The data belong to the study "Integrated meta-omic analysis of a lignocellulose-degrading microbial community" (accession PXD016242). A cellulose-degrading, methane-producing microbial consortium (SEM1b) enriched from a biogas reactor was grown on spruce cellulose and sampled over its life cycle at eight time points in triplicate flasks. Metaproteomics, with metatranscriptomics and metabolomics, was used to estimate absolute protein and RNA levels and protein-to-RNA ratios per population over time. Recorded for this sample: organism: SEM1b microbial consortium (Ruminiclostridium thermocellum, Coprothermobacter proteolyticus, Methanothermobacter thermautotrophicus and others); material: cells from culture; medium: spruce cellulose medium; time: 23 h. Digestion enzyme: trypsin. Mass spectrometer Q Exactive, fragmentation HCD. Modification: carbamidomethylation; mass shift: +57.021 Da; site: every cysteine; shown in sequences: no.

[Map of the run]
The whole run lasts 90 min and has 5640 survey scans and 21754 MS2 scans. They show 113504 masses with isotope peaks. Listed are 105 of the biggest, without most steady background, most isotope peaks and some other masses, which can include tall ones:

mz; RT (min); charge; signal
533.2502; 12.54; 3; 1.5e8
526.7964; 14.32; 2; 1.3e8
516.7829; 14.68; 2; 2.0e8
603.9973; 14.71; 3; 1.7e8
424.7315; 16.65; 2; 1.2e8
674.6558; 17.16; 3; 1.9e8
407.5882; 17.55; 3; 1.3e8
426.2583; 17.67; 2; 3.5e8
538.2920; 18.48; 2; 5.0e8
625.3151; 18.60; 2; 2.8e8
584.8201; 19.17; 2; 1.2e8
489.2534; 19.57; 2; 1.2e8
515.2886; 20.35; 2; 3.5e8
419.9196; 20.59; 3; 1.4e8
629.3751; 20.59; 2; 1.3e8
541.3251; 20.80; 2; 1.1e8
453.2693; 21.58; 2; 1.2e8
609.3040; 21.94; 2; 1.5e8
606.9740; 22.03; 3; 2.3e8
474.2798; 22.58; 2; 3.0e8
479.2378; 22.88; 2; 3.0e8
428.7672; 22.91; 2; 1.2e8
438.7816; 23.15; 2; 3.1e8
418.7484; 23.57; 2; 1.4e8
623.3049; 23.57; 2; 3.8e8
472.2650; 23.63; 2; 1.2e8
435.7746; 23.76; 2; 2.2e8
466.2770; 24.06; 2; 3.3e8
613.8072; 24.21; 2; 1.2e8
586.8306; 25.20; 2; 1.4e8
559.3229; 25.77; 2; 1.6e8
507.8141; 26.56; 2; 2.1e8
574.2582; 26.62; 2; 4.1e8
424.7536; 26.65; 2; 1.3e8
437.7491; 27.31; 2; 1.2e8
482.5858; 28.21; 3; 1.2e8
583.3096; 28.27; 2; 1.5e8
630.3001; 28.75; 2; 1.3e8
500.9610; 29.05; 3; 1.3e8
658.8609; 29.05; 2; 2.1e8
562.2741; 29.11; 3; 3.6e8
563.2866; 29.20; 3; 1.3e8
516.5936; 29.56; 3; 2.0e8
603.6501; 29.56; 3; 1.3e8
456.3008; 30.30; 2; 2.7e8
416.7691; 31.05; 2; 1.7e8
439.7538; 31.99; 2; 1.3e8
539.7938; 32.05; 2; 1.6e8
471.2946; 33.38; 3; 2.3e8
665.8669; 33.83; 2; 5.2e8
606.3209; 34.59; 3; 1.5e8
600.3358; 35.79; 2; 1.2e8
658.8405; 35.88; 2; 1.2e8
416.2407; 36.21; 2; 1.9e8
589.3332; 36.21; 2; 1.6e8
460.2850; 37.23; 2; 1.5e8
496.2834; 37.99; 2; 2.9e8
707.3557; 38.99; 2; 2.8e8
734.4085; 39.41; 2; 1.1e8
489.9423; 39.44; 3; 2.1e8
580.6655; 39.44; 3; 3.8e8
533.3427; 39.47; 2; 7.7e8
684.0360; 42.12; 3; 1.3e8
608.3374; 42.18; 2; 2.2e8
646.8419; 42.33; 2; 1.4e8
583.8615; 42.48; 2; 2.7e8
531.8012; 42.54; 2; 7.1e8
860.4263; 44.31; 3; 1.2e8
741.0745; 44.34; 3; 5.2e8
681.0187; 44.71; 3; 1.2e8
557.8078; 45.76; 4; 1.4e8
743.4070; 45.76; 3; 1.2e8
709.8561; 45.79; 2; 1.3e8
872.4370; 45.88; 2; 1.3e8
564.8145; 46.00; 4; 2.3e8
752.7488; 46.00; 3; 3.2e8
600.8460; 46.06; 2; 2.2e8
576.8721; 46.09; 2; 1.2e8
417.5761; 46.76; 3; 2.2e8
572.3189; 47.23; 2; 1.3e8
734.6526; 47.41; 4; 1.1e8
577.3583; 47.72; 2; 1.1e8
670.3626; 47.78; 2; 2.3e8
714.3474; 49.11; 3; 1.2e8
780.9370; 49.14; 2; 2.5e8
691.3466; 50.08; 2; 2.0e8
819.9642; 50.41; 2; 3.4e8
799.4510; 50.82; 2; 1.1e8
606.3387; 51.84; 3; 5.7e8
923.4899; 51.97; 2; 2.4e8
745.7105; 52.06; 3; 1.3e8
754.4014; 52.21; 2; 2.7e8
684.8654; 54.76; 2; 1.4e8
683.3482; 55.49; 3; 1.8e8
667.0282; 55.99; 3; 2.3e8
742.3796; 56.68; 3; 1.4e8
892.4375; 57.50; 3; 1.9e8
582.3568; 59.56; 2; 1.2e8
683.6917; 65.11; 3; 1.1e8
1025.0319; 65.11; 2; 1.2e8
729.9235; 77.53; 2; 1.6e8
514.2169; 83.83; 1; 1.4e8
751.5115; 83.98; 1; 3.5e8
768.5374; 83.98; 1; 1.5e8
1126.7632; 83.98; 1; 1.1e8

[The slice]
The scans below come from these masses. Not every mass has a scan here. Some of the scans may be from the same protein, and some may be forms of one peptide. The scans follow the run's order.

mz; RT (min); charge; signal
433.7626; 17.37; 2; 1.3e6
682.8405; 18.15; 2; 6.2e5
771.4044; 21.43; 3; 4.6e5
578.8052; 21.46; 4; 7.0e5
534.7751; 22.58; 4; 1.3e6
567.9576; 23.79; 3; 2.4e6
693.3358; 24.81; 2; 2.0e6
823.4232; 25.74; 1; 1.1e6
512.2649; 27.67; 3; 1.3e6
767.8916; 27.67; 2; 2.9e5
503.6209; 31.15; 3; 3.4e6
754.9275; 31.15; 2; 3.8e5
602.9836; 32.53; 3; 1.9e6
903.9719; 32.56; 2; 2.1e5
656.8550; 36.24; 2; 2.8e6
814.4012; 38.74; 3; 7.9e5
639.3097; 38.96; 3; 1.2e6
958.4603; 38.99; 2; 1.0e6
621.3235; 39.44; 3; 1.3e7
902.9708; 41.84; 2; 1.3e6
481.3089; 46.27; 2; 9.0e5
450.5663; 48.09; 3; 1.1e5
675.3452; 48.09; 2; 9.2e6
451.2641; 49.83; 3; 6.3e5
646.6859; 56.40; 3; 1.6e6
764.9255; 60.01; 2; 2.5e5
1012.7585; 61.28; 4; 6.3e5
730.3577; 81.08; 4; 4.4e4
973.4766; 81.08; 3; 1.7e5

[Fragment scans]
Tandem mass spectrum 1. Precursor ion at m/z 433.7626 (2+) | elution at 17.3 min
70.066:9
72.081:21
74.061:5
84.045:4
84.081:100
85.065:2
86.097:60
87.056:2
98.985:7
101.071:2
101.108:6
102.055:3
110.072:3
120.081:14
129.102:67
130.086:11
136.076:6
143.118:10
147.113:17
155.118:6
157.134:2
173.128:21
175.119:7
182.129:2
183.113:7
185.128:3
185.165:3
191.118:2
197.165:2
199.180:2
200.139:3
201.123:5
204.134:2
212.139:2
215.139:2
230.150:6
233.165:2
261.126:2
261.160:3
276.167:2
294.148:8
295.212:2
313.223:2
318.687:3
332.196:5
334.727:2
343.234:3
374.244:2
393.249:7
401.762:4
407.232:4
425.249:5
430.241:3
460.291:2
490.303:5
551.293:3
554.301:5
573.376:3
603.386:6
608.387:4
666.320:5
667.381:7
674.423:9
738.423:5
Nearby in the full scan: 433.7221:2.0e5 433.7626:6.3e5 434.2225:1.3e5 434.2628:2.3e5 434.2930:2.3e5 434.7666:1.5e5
Shortlist:
  KAIFLM[Oxidation]K | 0.99
Protein: Aspartate--ammonia ligase (asnA, A3DBI1, Acetivibrio thermocellus)
Interpreted peaks:
  147.11 y1
  294.15 y2
  407.23 y3
  554.30 y4
  667.38 y5
  738.42 y6
  200.14 b2
  313.22 b3
  460.29 b4
  573.38 b5
  129.10 y1-H2O
  130.09 y1-NH3
  230.15 y2-CH4SO
  343.23 y3-CH4SO
  490.30 y4-CH4SO
  603.39 y5-CH4SO
  674.42 y6-CH4SO
  182.13 b2-H2O
  183.11 b2-NH3
  295.21 b3-H2O
  101.11 a1
  401.76 p-CH4SO++
  425.25 p-NH3++
  332.20 AIF internal
  374.24 IFL internal
  84.08 Imm-K-NH3
  86.10 Imm-L/I
  120.08 Imm-F

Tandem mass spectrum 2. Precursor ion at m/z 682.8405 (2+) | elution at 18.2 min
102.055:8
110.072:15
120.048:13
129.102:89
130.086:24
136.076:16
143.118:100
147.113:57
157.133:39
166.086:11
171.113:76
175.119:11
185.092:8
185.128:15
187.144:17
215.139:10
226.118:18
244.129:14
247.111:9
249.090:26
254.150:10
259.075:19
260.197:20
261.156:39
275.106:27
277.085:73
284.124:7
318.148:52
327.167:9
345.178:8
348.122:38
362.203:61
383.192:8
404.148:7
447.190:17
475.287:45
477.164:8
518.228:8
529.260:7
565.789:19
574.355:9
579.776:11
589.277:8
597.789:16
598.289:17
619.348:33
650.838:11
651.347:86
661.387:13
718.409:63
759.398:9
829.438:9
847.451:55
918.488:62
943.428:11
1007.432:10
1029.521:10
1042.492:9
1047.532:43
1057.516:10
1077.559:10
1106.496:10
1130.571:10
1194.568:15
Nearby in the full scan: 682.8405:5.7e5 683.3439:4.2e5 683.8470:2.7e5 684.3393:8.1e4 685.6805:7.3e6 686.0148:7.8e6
Shortlist:
  AVM[Oxidation]EAQ[Deamidated]GSVLTNK | 0.99
Protein: Serine hydroxymethyltransferase (glyA, F4LR98, Tepidanaerobacter acetatoxydans)
Interpreted peaks:
  147.11 y1
  261.16 y2
  362.20 y3
  475.29 y4
  574.36 y5
  661.39 y6
  718.41 y7
  847.45 y8
  918.49 y9
  1047.53 y10
  1194.57 y11
  597.79 y11++
  171.11 b2
  318.15 b3
  447.19 b4
  518.23 b5
  129.10 y1-H2O
  130.09 y1-NH3
  244.13 y2-NH3
  345.18 y3-NH3
  829.44 y8-H2O
  1029.52 y10-H2O
  1130.57 y11-CH4SO
  565.79 y11-CH4SO++
  589.28 y11-NH3++
  254.15 b3-CH4SO
  383.19 b4-CH4SO
  143.12 a2
  650.84 p-CH4SO++
  187.14 LT-CO internal
  215.14 LT internal
  247.11 VM[Oxidation] internal
  249.09 M[Oxidation]E-CO internal
  259.08 M[Oxidation]E-H2O internal
  277.09 M[Oxidation]E internal
  348.12 M[Oxidation]EA internal
  477.16 M[Oxidation]EAQ[Deamidated] internal
  102.06 Imm-E
  598.29 y11++ M+1

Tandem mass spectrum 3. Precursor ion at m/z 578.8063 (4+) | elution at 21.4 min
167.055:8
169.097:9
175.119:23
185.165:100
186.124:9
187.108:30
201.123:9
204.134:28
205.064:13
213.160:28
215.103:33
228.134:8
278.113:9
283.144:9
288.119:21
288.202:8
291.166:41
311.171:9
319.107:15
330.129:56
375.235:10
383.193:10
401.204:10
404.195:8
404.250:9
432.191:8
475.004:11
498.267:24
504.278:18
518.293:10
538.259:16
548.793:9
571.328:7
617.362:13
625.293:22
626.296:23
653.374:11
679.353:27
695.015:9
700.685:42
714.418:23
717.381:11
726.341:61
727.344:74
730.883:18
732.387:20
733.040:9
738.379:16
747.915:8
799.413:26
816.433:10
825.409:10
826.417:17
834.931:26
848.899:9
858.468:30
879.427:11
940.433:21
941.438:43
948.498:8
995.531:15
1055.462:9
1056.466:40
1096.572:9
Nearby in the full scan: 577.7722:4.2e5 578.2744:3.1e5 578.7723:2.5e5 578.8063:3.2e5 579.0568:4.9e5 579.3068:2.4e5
Shortlist:
  VLGM[Oxidation]NLAHGGHLTHGSPVNISGK | 0.99
Protein: Serine hydroxymethyltransferase (glyA, F4LR98, Tepidanaerobacter acetatoxydans)
Interpreted peaks:
  204.13 y2
  291.17 y3
  404.25 y4
  518.29 y5
  617.36 y6
  714.42 y7
  858.47 y9
  995.53 y10
  498.27 y10++
  1096.57 y11
  548.79 y11++
  730.88 y15++
  799.41 y16++
  834.93 y17++
  948.50 y19++
  700.69 y21+++
  738.38 y22+++
  213.16 b2
  186.12 y2-H2O
  187.11 y2-NH3
  826.42 y17-NH3++
  185.17 a2
  201.12 IS internal
  205.06 GM[Oxidation] internal
  228.13 NL internal
  311.17 PVN internal
  319.11 GM[Oxidation]N internal
  432.19 LGM[Oxidation]N internal

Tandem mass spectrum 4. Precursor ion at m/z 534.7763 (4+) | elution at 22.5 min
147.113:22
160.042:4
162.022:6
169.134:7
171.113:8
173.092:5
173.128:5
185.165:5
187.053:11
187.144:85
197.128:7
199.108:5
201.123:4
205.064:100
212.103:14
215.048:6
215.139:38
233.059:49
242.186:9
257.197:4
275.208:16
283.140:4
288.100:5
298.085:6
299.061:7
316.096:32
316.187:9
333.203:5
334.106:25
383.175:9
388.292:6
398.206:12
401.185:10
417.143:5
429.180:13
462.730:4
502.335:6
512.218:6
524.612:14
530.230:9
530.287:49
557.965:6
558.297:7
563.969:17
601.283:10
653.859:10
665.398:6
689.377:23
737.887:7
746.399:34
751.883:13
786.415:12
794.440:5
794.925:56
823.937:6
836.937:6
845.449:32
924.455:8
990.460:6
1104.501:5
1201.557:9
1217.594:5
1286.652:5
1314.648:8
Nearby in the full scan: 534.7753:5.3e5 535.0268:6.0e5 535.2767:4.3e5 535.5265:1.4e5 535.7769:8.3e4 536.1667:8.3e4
Shortlist: none found

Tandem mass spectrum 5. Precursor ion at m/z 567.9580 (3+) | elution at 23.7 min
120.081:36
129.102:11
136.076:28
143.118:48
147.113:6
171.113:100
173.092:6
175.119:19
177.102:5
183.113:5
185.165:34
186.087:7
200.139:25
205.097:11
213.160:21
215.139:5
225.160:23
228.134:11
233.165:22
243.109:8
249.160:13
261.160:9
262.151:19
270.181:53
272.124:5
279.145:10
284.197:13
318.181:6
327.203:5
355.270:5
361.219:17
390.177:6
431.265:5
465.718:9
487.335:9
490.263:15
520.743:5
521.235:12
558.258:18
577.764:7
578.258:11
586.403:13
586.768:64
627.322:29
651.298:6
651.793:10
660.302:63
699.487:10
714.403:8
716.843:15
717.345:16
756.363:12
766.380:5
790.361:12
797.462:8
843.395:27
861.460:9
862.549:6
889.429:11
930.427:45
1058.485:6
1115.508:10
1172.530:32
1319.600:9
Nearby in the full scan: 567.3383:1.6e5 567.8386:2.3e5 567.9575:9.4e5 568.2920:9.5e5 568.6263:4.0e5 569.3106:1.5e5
Shortlist:
  VLGIFGGQSSEHEVSR | 0.75
Interpreted peaks:
  175.12 y1
  262.15 y2
  361.22 y3
  490.26 y4
  627.32 y5
  756.36 y6
  843.40 y7
  930.43 y8
  465.72 y8++
  1058.49 y9
  1115.51 y10
  558.26 y10++
  1172.53 y11
  586.77 y11++
  1319.60 y12
  660.30 y12++
  716.84 y13++
  213.16 b2
  270.18 b3
  520.74 y9-H2O++
  521.24 y9-NH3++
  577.76 y11-H2O++
  578.26 y11-NH3++
  651.30 y12-H2O++
  651.79 y12-NH3++
  185.17 a2
  143.12 LG-CO internal
  171.11 LG internal
  177.10 FG-CO internal
  186.09 GQ internal
  205.10 FG internal
  233.17 IF-CO internal
  243.11 GGQ internal
  261.16 IF internal
  284.20 LGI internal
  318.18 GIF internal
  390.18 FGGQ internal
  431.27 LGIF internal
  120.08 Imm-F
  717.35 y13++ M+1

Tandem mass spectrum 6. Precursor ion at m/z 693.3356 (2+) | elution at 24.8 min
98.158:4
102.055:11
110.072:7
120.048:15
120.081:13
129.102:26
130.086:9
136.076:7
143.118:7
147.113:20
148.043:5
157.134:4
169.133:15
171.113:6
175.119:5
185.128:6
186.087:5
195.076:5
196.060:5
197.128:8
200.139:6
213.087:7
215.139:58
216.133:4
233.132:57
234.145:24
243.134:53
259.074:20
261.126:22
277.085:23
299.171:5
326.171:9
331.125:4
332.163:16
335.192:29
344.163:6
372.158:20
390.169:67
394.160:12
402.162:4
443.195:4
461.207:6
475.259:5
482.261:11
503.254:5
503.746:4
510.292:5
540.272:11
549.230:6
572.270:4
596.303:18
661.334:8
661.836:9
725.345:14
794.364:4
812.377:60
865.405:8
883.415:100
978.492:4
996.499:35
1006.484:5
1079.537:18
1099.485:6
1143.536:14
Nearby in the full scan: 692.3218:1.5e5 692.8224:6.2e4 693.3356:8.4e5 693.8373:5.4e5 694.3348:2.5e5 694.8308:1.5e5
Shortlist:
  LEM[Oxidation]IASENFTSK | 0.99
Protein: Serine hydroxymethyltransferase (glyA, F4LR98, Tepidanaerobacter acetatoxydans)
Interpreted peaks:
  147.11 y1
  234.15 y2
  335.19 y3
  482.26 y4
  596.30 y5
  725.35 y6
  812.38 y7
  883.42 y8
  996.50 y9
  1143.54 y10
  572.27 y10++
  243.13 b2
  390.17 b3
  503.25 b4
  129.10 y1-H2O
  130.09 y1-NH3
  216.13 y2-H2O
  794.36 y7-H2O
  865.41 y8-H2O
  978.49 y9-H2O
  1079.54 y10-CH4SO
  540.27 y10-CH4SO++
  326.17 b3-CH4SO
  372.16 b3-H2O
  510.29 b5-CH4SO
  215.14 a2
  475.26 a4
  661.33 p-CH4SO++
  157.13 IA-CO internal
  185.13 IA internal
  233.13 M[Oxidation]I-CO internal
  259.07 EM[Oxidation]-H2O internal
  261.13 M[Oxidation]I internal
  277.09 EM[Oxidation] internal
  331.13 SEN internal
  332.16 M[Oxidation]IA internal
  402.16 ASEN internal
  461.21 EM[Oxidation]IA internal
  102.06 Imm-E
  120.08 Imm-F
  661.84 p-CH4SO++ M+1

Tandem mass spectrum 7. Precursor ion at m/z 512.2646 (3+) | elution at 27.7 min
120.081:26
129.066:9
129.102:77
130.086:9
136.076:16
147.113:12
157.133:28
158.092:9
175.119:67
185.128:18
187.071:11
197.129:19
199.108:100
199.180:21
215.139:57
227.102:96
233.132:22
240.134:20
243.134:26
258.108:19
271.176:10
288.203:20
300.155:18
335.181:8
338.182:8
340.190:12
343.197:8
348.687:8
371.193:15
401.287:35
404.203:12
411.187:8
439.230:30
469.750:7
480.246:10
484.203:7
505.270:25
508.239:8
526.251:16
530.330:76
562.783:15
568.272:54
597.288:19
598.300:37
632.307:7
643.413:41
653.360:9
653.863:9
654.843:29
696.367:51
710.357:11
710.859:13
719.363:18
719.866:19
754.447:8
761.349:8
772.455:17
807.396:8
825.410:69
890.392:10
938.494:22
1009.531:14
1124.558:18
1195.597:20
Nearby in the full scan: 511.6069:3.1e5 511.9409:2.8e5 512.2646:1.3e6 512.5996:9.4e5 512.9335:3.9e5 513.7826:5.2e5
Shortlist:
  PEIADAIEKETYR | 0.99
Protein: Serine hydroxymethyltransferase (glyA, F4LR98, Tepidanaerobacter acetatoxydans)
Interpreted peaks:
  175.12 y1
  338.18 y2
  439.23 y3
  568.27 y4
  696.37 y5
  348.69 y5++
  825.41 y6
  938.49 y7
  469.75 y7++
  1009.53 y8
  505.27 y8++
  1124.56 y9
  562.78 y9++
  1195.60 y10
  598.30 y10++
  654.84 y11++
  719.36 y12++
  227.10 b2
  340.19 b3
  526.25 b5
  597.29 b6
  158.09 y1-NH3
  807.40 y6-H2O
  404.20 y6-H2O++
  710.36 y12-H2O++
  508.24 b5-H2O
  199.11 a2
  157.13 IA-CO internal
  185.13 IA internal
  187.07 AD internal
  215.14 EI-CO internal
  243.13 EI internal
  258.11 ADA internal
  300.16 IAD internal
  371.19 IADA internal
  136.08 Imm-Y
  710.86 y12-H2O++ M+1
  719.87 y12++ M+1

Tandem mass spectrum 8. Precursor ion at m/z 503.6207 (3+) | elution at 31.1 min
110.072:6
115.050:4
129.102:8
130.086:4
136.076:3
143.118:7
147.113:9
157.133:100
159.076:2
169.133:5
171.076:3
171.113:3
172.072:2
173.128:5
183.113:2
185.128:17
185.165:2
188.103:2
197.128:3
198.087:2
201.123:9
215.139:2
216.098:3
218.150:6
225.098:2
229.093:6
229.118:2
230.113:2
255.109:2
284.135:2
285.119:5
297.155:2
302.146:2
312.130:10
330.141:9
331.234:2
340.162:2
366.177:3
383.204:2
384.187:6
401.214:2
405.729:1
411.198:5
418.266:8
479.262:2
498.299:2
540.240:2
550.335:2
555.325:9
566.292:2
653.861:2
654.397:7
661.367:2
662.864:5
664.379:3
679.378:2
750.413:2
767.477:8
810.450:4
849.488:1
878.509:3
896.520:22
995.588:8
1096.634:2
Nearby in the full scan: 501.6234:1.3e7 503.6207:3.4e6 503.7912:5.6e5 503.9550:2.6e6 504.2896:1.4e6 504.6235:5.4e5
Shortlist:
  AIGGNTVEIVHSLAK | 0.99
Protein: Aspartate--ammonia ligase (asnA, A3DBI1, Acetivibrio thermocellus)
Interpreted peaks:
  147.11 y1
  218.15 y2
  331.23 y3
  418.27 y4
  555.33 y5
  654.40 y6
  767.48 y7
  896.52 y8
  995.59 y9
  498.30 y9++
  1096.63 y10
  662.86 y13++
  185.13 b2
  129.10 y1-H2O
  130.09 y1-NH3
  201.12 y2-NH3
  878.51 y8-H2O
  653.86 y13-H2O++
  157.13 a2
  115.05 GG internal
  143.12 IG-CO internal
  171.11 IG internal
  172.07 GN internal
  188.10 NT-CO internal
  198.09 NT-H2O internal
  216.10 NT internal
  225.10 HS internal
  229.09 GGN internal
  229.12 VE internal
  330.14 GGNT internal
  479.26 EIVH internal
  110.07 Imm-H

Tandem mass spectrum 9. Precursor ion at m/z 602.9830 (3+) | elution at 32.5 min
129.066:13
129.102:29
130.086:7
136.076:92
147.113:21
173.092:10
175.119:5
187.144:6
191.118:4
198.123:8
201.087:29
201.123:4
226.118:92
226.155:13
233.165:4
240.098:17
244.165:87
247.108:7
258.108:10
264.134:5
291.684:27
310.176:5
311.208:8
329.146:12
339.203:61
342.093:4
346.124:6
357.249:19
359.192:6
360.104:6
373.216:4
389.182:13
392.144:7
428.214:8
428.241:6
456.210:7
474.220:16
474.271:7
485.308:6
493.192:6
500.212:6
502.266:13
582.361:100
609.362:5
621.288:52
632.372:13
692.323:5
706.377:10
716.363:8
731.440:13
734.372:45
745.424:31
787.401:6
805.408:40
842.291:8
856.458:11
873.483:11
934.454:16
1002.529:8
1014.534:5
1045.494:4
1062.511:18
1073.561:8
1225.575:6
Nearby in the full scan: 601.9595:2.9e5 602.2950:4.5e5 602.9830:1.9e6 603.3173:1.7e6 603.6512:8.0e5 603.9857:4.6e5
Shortlist:
  KTEDFIAEQYPQIPK | 0.99
Protein: Aspartate--ammonia ligase (asnA, A3DBI1, Acetivibrio thermocellus)
Interpreted peaks:
  147.11 y1
  244.17 y2
  357.25 y3
  485.31 y4
  582.36 y5
  291.68 y5++
  745.42 y6
  373.22 y6++
  873.48 y7
  1002.53 y8
  1073.56 y9
  359.19 b3
  474.22 b4
  621.29 b5
  734.37 b6
  805.41 b7
  934.45 b8
  1062.51 b9
  1225.58 b10
  129.10 y1-H2O
  130.09 y1-NH3
  226.16 y2-H2O
  856.46 y7-NH3
  456.21 b4-H2O
  716.36 b6-H2O
  787.40 b7-H2O
  706.38 a6
  173.09 AE-CO internal
  198.12 PQ-CO internal
  201.09 AE internal
  226.12 PQ internal
  240.10 EQ-H2O internal
  258.11 EQ internal
  329.15 AEQ internal
  339.20 PQI internal
  346.12 TED internal
  389.18 QYP internal
  392.14 EDF internal
  493.19 TEDF internal
  502.27 YPQI internal
  136.08 Imm-Y

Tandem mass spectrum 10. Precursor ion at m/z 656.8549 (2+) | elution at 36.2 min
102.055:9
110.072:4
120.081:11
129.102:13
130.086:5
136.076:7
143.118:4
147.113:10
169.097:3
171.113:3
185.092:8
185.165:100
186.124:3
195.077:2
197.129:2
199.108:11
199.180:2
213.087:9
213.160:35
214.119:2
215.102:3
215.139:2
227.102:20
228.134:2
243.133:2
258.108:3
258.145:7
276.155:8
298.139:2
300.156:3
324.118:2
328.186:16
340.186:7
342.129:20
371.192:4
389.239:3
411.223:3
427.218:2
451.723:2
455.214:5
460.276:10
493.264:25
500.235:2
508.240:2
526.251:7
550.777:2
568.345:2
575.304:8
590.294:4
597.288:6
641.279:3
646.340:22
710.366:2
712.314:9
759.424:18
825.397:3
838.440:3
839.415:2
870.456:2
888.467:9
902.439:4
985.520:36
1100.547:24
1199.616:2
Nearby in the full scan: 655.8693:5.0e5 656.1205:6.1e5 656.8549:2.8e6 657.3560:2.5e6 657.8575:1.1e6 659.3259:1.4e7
Shortlist:
  LVDPEIADAIEK | 0.99
Protein: Serine hydroxymethyltransferase (glyA, F4LR98, Tepidanaerobacter acetatoxydans)
Interpreted peaks:
  147.11 y1
  276.16 y2
  389.24 y3
  460.28 y4
  575.30 y5
  646.34 y6
  759.42 y7
  888.47 y8
  985.52 y9
  493.26 y9++
  1100.55 y10
  550.78 y10++
  1199.62 y11
  213.16 b2
  328.19 b3
  129.10 y1-H2O
  130.09 y1-NH3
  258.15 y2-H2O
  870.46 y8-H2O
  185.17 a2
  185.09 DP-CO internal
  199.11 PE-CO internal
  213.09 DP internal
  215.10 VD internal
  215.14 EI-CO internal
  227.10 PE internal
  243.13 EI internal
  258.11 ADA internal
  300.16 IAD internal
  324.12 DPE-H2O internal
  340.19 PEI internal
  342.13 DPE internal
  371.19 IADA internal
  411.22 PEIA internal
  455.21 DPEI internal
  526.25 PEIAD internal
  597.29 PEIADA internal
  102.06 Imm-E

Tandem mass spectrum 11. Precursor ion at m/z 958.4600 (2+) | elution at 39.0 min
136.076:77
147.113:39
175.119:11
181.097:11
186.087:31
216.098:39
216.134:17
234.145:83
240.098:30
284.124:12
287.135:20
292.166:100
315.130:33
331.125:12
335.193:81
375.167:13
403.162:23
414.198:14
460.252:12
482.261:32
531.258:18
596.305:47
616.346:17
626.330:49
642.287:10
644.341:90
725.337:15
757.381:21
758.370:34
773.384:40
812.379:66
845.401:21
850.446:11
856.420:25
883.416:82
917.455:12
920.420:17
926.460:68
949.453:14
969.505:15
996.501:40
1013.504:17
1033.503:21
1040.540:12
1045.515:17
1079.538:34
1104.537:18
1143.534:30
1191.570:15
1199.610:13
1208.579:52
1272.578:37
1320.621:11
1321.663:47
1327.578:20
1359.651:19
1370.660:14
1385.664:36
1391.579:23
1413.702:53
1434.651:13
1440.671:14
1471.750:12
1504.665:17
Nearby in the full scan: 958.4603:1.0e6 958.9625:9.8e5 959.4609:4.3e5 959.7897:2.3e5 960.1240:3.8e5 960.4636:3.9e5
Against scan 6, this peptide measures about 530.25 Da heavier. Shared peaks include that scan's y2, y3, y4, y5, y7, y8, y9 and y10. Shifted by that mass: scan 6's b2 to 773.38 (b6 here), b3 to 920.42 (b7 here), b4 to 1033.50 (b8 here).
Shortlist:
  [Gln->pyro-Glu]-QQYKLEM[Oxidation]IASENFTSK | 0.99
Protein: Serine hydroxymethyltransferase (glyA, F4LR98, Tepidanaerobacter acetatoxydans)
Interpreted peaks:
  147.11 y1
  234.15 y2
  335.19 y3
  482.26 y4
  596.31 y5
  812.38 y7
  883.42 y8
  996.50 y9
  1143.53 y10
  1272.58 y11
  1385.66 y12
  757.38 y13++
  240.10 b2
  403.16 b3
  531.26 b4
  644.34 b5
  773.38 b6
  920.42 b7
  1033.50 b8
  1104.54 b9
  1191.57 b10
  1320.62 b11
  1434.65 b12
  216.13 y2-H2O
  1079.54 y10-CH4SO
  1208.58 y11-CH4SO
  1321.66 y12-CH4SO
  626.33 b5-H2O
  856.42 b7-CH4SO
  969.51 b8-CH4SO
  1040.54 b9-CH4SO
  1370.66 b12-CH4SO
  375.17 a3
  616.35 a5
  926.46 p-CH4SO++
  949.45 p-H2O++
  292.17 YK internal
  331.13 SEN internal
  136.08 Imm-Y

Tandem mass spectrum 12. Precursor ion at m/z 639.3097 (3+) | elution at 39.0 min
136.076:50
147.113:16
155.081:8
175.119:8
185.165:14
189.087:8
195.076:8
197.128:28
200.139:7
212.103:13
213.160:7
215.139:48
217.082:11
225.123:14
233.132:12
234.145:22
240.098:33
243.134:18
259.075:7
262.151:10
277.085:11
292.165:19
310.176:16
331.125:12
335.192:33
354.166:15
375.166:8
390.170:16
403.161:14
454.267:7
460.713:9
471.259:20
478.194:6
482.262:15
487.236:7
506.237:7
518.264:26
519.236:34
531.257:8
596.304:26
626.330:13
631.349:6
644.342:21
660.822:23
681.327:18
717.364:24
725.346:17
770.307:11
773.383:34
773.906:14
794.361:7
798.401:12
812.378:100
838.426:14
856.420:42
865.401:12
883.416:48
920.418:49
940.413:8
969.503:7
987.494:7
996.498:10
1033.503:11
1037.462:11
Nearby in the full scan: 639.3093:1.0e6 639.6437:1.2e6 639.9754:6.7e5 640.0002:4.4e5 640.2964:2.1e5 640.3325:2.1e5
Same neutral mass as scan 11, in a different charge state and at about the same time. Recurring here: that scan's y1, y2, y3, y4, y5, y7, y8 and y9.
Shortlist:
  [Gln->pyro-Glu]-QQYKLEM[Oxidation]IASENFTSK | 0.99
Protein: Serine hydroxymethyltransferase (glyA, F4LR98, Tepidanaerobacter acetatoxydans)
Interpreted peaks:
  147.11 y1
  234.15 y2
  335.19 y3
  482.26 y4
  596.30 y5
  725.35 y6
  812.38 y7
  883.42 y8
  996.50 y9
  240.10 b2
  403.16 b3
  531.26 b4
  644.34 b5
  773.38 b6
  920.42 b7
  460.71 b7++
  1033.50 b8
  794.36 y7-H2O
  865.40 y8-H2O
  626.33 b5-H2O
  856.42 b7-CH4SO
  969.50 b8-CH4SO
  212.10 a2
  375.17 a3
  189.09 TS internal
  215.14 LE-CO internal
  217.08 SE internal
  225.12 LE-H2O internal
  243.13 LE internal
  259.08 EM[Oxidation]-H2O internal
  277.09 EM[Oxidation] internal
  292.17 YK internal
  331.13 SEN internal
  390.17 LEM[Oxidation] internal
  478.19 SENF internal
  518.26 KLEM[Oxidation] internal
  136.08 Imm-Y

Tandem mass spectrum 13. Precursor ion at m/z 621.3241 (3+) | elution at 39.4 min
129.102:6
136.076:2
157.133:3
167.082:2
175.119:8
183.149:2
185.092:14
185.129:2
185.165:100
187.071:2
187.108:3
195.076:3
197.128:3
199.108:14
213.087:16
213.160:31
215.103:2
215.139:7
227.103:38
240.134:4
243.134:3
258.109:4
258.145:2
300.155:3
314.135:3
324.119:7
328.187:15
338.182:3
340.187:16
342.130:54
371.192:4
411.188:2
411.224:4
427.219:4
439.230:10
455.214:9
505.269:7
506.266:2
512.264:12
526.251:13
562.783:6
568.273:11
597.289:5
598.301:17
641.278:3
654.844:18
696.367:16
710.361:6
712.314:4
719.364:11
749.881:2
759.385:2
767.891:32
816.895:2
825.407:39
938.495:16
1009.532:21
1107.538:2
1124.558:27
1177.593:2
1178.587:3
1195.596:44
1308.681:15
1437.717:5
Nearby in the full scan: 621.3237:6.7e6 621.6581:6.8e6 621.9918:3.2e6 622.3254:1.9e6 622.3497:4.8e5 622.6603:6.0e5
Compared with scan 7, this peptide measures about 327.18 Da heavier. The peaks in common include that scan's y8, y8++, y9, y9++, y10, y10++, y11++ and y12++.
Shortlist:
  LVDPEIADAIEKETYR | 0.99
Protein: Serine hydroxymethyltransferase (glyA, F4LR98, Tepidanaerobacter acetatoxydans)
Interpreted peaks:
  175.12 y1
  338.18 y2
  439.23 y3
  568.27 y4
  696.37 y5
  825.41 y6
  938.50 y7
  1009.53 y8
  505.27 y8++
  1124.56 y9
  562.78 y9++
  1195.60 y10
  598.30 y10++
  1308.68 y11
  654.84 y11++
  1437.72 y12
  719.36 y12++
  767.89 y13++
  512.26 y13+++
  213.16 b2
  328.19 b3
  1107.54 y9-NH3
  1177.59 y10-H2O
  710.36 y12-H2O++
  759.39 y13-NH3++
  816.90 y14-NH3++
  185.17 a2
  157.13 IA-CO internal
  185.09 DP-CO internal
  185.13 IA internal
  187.07 AD internal
  187.11 VD-CO internal
  199.11 PE-CO internal
  213.09 DP internal
  215.10 VD internal
  215.14 EI-CO internal
  227.10 PE internal
  240.13 EK-H2O internal
  243.13 EI internal
  258.11 ADA internal
  258.15 EK internal
  300.16 IAD internal
  324.12 DPE-H2O internal
  340.19 PEI internal
  342.13 DPE internal
  371.19 IADA internal
  411.22 PEIA internal
  455.21 DPEI internal
  526.25 PEIAD internal
  597.29 PEIADA internal
  136.08 Imm-Y
  1178.59 y10-H2O M+1

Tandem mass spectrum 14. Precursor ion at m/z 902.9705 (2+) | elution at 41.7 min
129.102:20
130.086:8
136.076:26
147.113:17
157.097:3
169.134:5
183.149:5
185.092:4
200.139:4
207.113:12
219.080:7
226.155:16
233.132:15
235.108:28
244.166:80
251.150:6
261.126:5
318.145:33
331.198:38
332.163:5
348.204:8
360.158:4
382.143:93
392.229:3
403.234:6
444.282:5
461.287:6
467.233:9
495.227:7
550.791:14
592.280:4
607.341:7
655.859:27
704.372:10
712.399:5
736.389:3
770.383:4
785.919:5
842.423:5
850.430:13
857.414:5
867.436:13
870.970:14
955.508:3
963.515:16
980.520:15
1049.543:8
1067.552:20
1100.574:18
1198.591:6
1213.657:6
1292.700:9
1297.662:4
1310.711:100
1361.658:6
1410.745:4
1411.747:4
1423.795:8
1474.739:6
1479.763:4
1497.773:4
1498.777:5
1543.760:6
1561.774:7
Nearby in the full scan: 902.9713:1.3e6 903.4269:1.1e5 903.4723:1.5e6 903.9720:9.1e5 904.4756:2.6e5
Shortlist:
  YAM[Oxidation]LPLHLNEYLSPK | 0.75
Interpreted peaks:
  147.11 y1
  244.17 y2
  331.20 y3
  444.28 y4
  607.34 y5
  736.39 y6
  850.43 y7
  963.52 y8
  1100.57 y9
  550.79 y9++
  1213.66 y10
  1310.71 y11
  655.86 y11++
  1423.80 y12
  712.40 y12++
  785.92 y13++
  235.11 b2
  382.14 b3
  495.23 b4
  592.28 b5
  842.42 b7
  955.51 b8
  1198.59 b10
  1361.66 b11
  1474.74 b12
  1561.77 b13
  129.10 y1-H2O
  130.09 y1-NH3
  226.16 y2-H2O
  1292.70 y11-H2O
  318.15 b3-CH4SO
  1297.66 b11-CH4SO
  1410.75 b12-CH4SO
  1497.77 b13-CH4SO
  1543.76 b13-H2O
  207.11 a2
  467.23 a4
  870.97 p-CH4SO++
  157.10 SP-CO internal
  185.09 SP internal
  219.08 AM[Oxidation] internal
  233.13 M[Oxidation]L-CO internal
  251.15 LH internal
  261.13 M[Oxidation]L internal
  332.16 AM[Oxidation]L internal
  348.20 PLH internal
  461.29 LPLH internal
  704.37 PLHLNE internal
  136.08 Imm-Y
  1411.75 b12-CH4SO M+1
  1498.78 b13-CH4SO M+1

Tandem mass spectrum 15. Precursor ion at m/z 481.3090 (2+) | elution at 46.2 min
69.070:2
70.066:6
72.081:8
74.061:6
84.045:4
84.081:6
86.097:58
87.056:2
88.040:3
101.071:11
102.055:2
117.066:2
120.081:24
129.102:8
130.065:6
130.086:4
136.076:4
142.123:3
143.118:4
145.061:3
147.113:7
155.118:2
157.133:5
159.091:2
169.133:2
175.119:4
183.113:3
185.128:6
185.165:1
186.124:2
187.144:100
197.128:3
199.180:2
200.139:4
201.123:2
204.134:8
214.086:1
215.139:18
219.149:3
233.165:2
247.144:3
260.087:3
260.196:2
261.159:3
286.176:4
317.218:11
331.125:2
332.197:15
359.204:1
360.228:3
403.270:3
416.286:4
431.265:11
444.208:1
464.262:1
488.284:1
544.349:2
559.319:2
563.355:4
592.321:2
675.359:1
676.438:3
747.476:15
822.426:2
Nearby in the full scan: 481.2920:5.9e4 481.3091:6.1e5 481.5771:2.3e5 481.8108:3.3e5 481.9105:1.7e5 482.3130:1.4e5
Shortlist:
  TIALFVIGK | 0.99
Protein: M18 family aminopeptidase (TEPIRE1_0155, U4QBN8, Tepidanaerobacter acetatoxydans)
Interpreted peaks:
  147.11 y1
  204.13 y2
  317.22 y3
  416.29 y4
  563.36 y5
  676.44 y6
  747.48 y7
  215.14 b2
  286.18 b3
  129.10 y1-H2O
  130.09 y1-NH3
  186.12 y2-H2O
  197.13 b2-H2O
  74.06 a1
  187.14 a2
  157.13 IA-CO internal
  185.13 IA internal
  219.15 FV-CO internal
  233.17 LF-CO internal
  247.14 FV internal
  261.16 LF internal
  332.20 ALF internal
  360.23 LFV internal
  431.27 ALFV internal
  72.08 Imm-V
  84.08 Imm-K-NH3
  86.10 Imm-L/I
  120.08 Imm-F

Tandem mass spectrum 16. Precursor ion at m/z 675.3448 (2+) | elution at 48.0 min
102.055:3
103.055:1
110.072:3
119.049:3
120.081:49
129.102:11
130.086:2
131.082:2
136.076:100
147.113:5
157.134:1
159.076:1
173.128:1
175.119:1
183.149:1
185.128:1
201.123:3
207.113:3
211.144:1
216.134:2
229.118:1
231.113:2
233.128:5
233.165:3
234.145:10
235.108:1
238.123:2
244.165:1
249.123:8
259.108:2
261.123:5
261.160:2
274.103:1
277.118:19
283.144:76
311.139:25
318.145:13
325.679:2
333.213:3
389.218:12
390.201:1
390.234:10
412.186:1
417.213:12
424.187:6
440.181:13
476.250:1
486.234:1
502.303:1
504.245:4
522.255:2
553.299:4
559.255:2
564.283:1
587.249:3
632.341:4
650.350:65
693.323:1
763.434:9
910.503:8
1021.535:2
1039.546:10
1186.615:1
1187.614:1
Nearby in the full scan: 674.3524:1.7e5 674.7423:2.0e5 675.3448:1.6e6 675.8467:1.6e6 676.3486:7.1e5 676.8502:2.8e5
Shortlist:
  YFEFIPYGVSK | 0.99
Protein: Serine hydroxymethyltransferase (glyA, F4LR98, Tepidanaerobacter acetatoxydans)
Interpreted peaks:
  147.11 y1
  234.15 y2
  333.21 y3
  390.23 y4
  553.30 y5
  650.35 y6
  325.68 y6++
  763.43 y7
  910.50 y8
  1039.55 y9
  1186.62 y10
  311.14 b2
  440.18 b3
  587.25 b4
  129.10 y1-H2O
  130.09 y1-NH3
  216.13 y2-H2O
  632.34 y6-H2O
  1021.54 y9-H2O
  283.14 a2
  412.19 a3
  559.26 a4
  183.15 IP-CO internal
  211.14 IP internal
  233.13 PY-CO internal
  233.17 FI-CO internal
  249.12 FE-CO internal
  259.11 FE-H2O internal
  261.12 PY internal
  261.16 FI internal
  277.12 FE internal
  318.15 PYG internal
  390.20 EFI internal
  417.21 PYGV internal
  424.19 FEF internal
  504.25 PYGVS internal
  102.06 Imm-E
  120.08 Imm-F
  136.08 Imm-Y
  1187.61 y10 M+1

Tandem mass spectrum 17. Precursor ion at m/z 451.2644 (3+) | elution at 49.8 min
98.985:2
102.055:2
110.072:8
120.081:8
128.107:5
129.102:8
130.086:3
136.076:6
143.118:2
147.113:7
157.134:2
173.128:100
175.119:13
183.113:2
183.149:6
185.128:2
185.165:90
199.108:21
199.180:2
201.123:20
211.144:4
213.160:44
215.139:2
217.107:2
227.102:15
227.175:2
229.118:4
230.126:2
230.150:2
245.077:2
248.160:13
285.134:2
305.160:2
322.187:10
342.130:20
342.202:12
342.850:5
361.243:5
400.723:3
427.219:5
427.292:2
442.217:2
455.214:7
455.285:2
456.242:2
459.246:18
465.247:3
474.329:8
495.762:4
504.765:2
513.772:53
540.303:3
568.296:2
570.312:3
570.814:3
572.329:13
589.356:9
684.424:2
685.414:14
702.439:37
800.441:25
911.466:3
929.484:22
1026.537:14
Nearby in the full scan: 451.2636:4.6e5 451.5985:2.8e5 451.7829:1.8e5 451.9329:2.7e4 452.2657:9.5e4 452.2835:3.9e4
Shortlist:
  IVLPEDLLHFR | 0.99
Protein: Putative transketolase (COPRO5265_0387, B5Y7K6, Coprothermobacter proteolyticus)
Interpreted peaks:
  175.12 y1
  322.19 y2
  459.25 y3
  230.13 y3++
  572.33 y4
  685.41 y5
  800.44 y6
  400.72 y6++
  929.48 y7
  465.25 y7++
  1026.54 y8
  513.77 y8++
  342.85 y8+++
  570.31 y9++
  213.16 b2
  305.16 y2-NH3
  442.22 y3-NH3
  911.47 y7-H2O
  456.24 y7-H2O++
  504.77 y8-H2O++
  185.17 a2
  183.15 LP-CO internal
  199.11 PE-CO internal
  199.18 LL-CO internal
  201.12 DL-CO internal
  211.14 LP internal
  227.10 PE internal
  227.18 LL internal
  229.12 DL internal
  245.08 ED internal
  285.13 HF internal
  342.13 PED internal
  342.20 DLL internal
  455.21 LPED internal
  568.30 PEDLL internal
  102.06 Imm-E
  110.07 Imm-H
  120.08 Imm-F
  570.81 y9++ M+1

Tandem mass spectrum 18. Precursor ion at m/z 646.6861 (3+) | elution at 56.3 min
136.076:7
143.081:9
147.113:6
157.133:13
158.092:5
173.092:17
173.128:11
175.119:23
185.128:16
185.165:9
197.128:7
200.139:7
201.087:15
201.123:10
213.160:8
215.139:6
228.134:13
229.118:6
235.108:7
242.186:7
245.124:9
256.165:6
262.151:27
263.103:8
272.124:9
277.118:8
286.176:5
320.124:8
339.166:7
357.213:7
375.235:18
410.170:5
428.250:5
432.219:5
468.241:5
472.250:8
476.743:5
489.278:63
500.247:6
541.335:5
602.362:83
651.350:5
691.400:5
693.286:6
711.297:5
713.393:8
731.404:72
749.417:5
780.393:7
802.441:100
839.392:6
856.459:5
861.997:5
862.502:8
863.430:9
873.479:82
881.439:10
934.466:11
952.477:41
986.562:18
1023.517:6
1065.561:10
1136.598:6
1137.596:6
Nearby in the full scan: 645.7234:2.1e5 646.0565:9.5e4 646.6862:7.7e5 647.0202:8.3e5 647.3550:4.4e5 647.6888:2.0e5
Shortlist:
  IKDFFETALAAELNLSR | 0.99
Protein: Aspartate--ammonia ligase (asnA, A3DBI1, Acetivibrio thermocellus)
Interpreted peaks:
  175.12 y1
  262.15 y2
  375.24 y3
  489.28 y4
  602.36 y5
  731.40 y6
  802.44 y7
  873.48 y8
  986.56 y9
  242.19 b2
  357.21 b3
  651.35 b5
  780.39 b6
  881.44 b7
  952.48 b8
  476.74 b8++
  1065.56 b9
  1136.60 b10
  158.09 y1-NH3
  245.12 y2-NH3
  472.25 y4-NH3
  713.39 y6-H2O
  856.46 y8-NH3
  863.43 b7-H2O
  432.22 b7-H2O++
  934.47 b8-H2O
  143.08 AA internal
  157.13 AL-CO internal
  173.09 TA internal
  173.13 LS-CO internal
  185.13 AL internal
  200.14 LN-CO internal
  201.09 AE internal
  201.12 LS internal
  228.13 LN internal
  235.11 DF-CO internal
  256.17 ALA internal
  263.10 DF internal
  272.12 AAE internal
  277.12 FE internal
  286.18 TAL internal
  410.17 DFF internal
  428.25 LNLS internal
  1137.60 b10 M+1

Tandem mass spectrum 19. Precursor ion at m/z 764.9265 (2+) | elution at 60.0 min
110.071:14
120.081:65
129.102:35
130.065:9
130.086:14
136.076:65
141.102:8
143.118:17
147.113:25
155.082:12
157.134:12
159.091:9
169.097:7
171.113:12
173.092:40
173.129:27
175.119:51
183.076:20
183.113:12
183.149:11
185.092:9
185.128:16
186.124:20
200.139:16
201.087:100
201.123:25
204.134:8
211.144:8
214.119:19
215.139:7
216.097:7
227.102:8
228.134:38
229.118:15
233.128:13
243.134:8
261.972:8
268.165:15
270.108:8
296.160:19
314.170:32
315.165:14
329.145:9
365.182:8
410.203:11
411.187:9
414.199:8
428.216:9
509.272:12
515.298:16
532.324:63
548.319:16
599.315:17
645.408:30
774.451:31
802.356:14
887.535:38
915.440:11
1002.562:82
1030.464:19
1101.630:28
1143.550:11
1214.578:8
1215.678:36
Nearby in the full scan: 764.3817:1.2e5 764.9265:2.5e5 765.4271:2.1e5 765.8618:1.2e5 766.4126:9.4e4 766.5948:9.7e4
Shortlist:
  EAINVDLEIPFIR | 0.99
Protein: Aspartate--tRNA ligase (aspS, A3DF34, Acetivibrio thermocellus)
Interpreted peaks:
  175.12 y1
  532.32 y4
  645.41 y5
  774.45 y6
  887.54 y7
  1002.56 y8
  1101.63 y9
  1215.68 y10
  201.09 b2
  314.17 b3
  428.22 b4
  515.30 y4-NH3
  183.08 b2-H2O
  296.16 b3-H2O
  410.20 b4-H2O
  411.19 b4-NH3
  509.27 b5-H2O
  173.09 a2
  157.13 AI-CO internal
  183.15 IP-CO internal
  185.13 AI internal
  186.12 NV-CO internal
  200.14 IN-CO internal
  201.12 DL-CO internal
  211.14 IP internal
  214.12 NV internal
  215.14 LE-CO internal
  228.13 IN internal
  229.12 DL internal
  243.13 LE internal
  329.15 NVD internal
  120.08 Imm-F

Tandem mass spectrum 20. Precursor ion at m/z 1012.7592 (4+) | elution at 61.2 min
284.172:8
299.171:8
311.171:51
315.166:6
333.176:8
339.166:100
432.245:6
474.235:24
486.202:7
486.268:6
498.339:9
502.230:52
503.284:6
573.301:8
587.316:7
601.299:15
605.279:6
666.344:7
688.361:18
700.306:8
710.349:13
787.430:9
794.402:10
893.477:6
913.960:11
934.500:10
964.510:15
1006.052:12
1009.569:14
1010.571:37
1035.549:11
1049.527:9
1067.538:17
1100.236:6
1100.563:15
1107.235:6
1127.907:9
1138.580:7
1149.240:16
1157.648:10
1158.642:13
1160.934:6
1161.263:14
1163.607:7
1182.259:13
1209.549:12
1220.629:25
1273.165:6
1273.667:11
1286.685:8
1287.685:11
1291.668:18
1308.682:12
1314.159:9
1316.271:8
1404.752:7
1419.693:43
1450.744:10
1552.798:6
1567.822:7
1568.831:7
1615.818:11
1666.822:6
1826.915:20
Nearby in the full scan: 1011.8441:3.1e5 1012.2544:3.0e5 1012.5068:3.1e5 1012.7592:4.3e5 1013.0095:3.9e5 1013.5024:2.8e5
Shortlist:
  Q[Deamidated]VGAYVM[Oxidation]VDMAHIAGLVAAGLHPNPVPICDFVTTTTHK | 0.85
Protein: Serine hydroxymethyltransferase (glyA, F4LR98, Tepidanaerobacter acetatoxydans)
Interpreted peaks:
  284.17 y2
  486.27 y4
  587.32 y5
  688.36 y6
  787.43 y7
  934.50 y8
  1049.53 y9
  1209.55 y10
  605.28 y10++
  1419.69 y12
  710.35 y12++
  1615.82 y14
  1826.92 y16
  913.96 y16++
  1067.54 y19++
  1138.58 y21++
  1273.17 y24++
  1308.68 y25++
  339.17 b4-H2O
  502.23 b5-H2O
  601.30 b6-H2O
  299.17 VAAG internal
  311.17 NPV internal
  486.20 PICD internal
  1273.67 y24++ M+1

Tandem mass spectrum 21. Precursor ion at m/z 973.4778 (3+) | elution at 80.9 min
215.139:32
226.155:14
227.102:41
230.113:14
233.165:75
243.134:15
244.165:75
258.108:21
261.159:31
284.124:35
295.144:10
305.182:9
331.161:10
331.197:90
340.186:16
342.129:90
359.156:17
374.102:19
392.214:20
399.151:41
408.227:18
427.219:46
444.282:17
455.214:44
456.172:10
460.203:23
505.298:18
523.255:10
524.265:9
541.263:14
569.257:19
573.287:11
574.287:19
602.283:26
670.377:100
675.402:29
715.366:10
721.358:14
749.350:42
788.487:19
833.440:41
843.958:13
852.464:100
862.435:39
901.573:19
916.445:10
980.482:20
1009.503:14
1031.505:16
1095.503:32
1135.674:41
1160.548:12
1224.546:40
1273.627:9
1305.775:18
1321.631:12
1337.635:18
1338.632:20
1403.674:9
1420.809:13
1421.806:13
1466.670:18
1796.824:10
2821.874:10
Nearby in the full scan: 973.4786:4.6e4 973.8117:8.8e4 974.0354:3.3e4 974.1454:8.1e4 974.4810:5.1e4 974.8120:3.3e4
Shortlist:
  FLPEDIFFITTQELEDM[Oxidation]YPELSPK | 0.99
Protein: Aspartate--ammonia ligase (asnA, A3DBI1, Acetivibrio thermocellus)
Interpreted peaks:
  244.17 y2
  331.20 y3
  444.28 y4
  670.38 y6
  833.44 y7
  980.48 y8
  1095.50 y9
  1224.55 y10
  1337.64 y11
  1466.67 y12
  1796.82 y15
  261.16 b2
  602.28 b5
  715.37 b6
  862.44 b7
  1009.50 b8
  226.16 y2-H2O
  1031.51 y9-CH4SO
  1160.55 y10-CH4SO
  1273.63 y11-CH4SO
  233.17 a2
  574.29 a5
  331.16 TTQ internal
  340.19 LPE internal
  342.13 PED internal
  359.16 TQE internal
  408.23 IFF internal
  427.22 PELS internal
  455.21 LPED internal
  460.20 TTQE internal
  523.26 DIFF internal
  749.35 PEDIFF internal
  1338.63 y11 M+1

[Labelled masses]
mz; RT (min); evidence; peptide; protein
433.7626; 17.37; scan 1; KAIFLM[Oxidation]K; asnA
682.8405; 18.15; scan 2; AVM[Oxidation]EAQ[Deamidated]GSVLTNK; glyA
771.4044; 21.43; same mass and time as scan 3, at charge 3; VLGM[Oxidation]NLAHGGHLTHGSPVNISGK; glyA
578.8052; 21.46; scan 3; VLGM[Oxidation]NLAHGGHLTHGSPVNISGK; glyA
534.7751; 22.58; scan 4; unknown; -
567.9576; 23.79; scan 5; VLGIFGGQSSEHEVSR (uncertain); -
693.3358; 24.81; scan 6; LEM[Oxidation]IASENFTSK; glyA
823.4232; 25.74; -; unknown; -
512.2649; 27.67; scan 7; PEIADAIEKETYR; glyA
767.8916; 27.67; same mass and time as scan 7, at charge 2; PEIADAIEKETYR; glyA
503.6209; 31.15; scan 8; AIGGNTVEIVHSLAK; asnA
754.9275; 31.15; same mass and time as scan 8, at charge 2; AIGGNTVEIVHSLAK; asnA
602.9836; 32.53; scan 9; KTEDFIAEQYPQIPK; asnA
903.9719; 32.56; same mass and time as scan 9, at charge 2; KTEDFIAEQYPQIPK; asnA
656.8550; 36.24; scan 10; LVDPEIADAIEK; glyA
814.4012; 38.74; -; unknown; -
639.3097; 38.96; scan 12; [Gln->pyro-Glu]-QQYKLEM[Oxidation]IASENFTSK; glyA
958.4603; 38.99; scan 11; [Gln->pyro-Glu]-QQYKLEM[Oxidation]IASENFTSK; glyA
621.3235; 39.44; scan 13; LVDPEIADAIEKETYR; glyA
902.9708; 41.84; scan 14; YAM[Oxidation]LPLHLNEYLSPK (uncertain); -
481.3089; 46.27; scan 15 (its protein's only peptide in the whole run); TIALFVIGK; M18 family aminopeptidase (U4QBN8) (rests on one peptide)
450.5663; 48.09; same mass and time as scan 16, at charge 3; YFEFIPYGVSK; glyA
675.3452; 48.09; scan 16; YFEFIPYGVSK; glyA
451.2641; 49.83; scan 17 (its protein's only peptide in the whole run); IVLPEDLLHFR; Putative transketolase (B5Y7K6) (rests on one peptide)
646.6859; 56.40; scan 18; IKDFFETALAAELNLSR; asnA
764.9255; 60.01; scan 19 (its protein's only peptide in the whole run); EAINVDLEIPFIR; aspS (rests on one peptide)
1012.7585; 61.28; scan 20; Q[Deamidated]VGAYVM[Oxidation]VDMAHIAGLVAAGLHPNPVPICDFVTTTTHK; glyA
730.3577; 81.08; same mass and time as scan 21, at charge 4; FLPEDIFFITTQELEDM[Oxidation]YPELSPK; asnA
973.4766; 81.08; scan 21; FLPEDIFFITTQELEDM[Oxidation]YPELSPK; asnA

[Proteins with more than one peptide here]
- Scans 1, 8, 9, 18 and 21: 5 peptides of Aspartate--ammonia ligase (asnA, A3DBI1, Acetivibrio thermocellus). These scans cover residues 30-46, 76-90, 160-198 and 209-215 of its 340 residues.
- Scans 2, 3, 6, 7, 10, 11, 12, 13, 16 and 20: 9 peptides of Serine hydroxymethyltransferase (glyA, F4LR98, Tepidanaerobacter acetatoxydans). These scans cover residues 6-50, 112-145 and 189-226 of its 412 residues.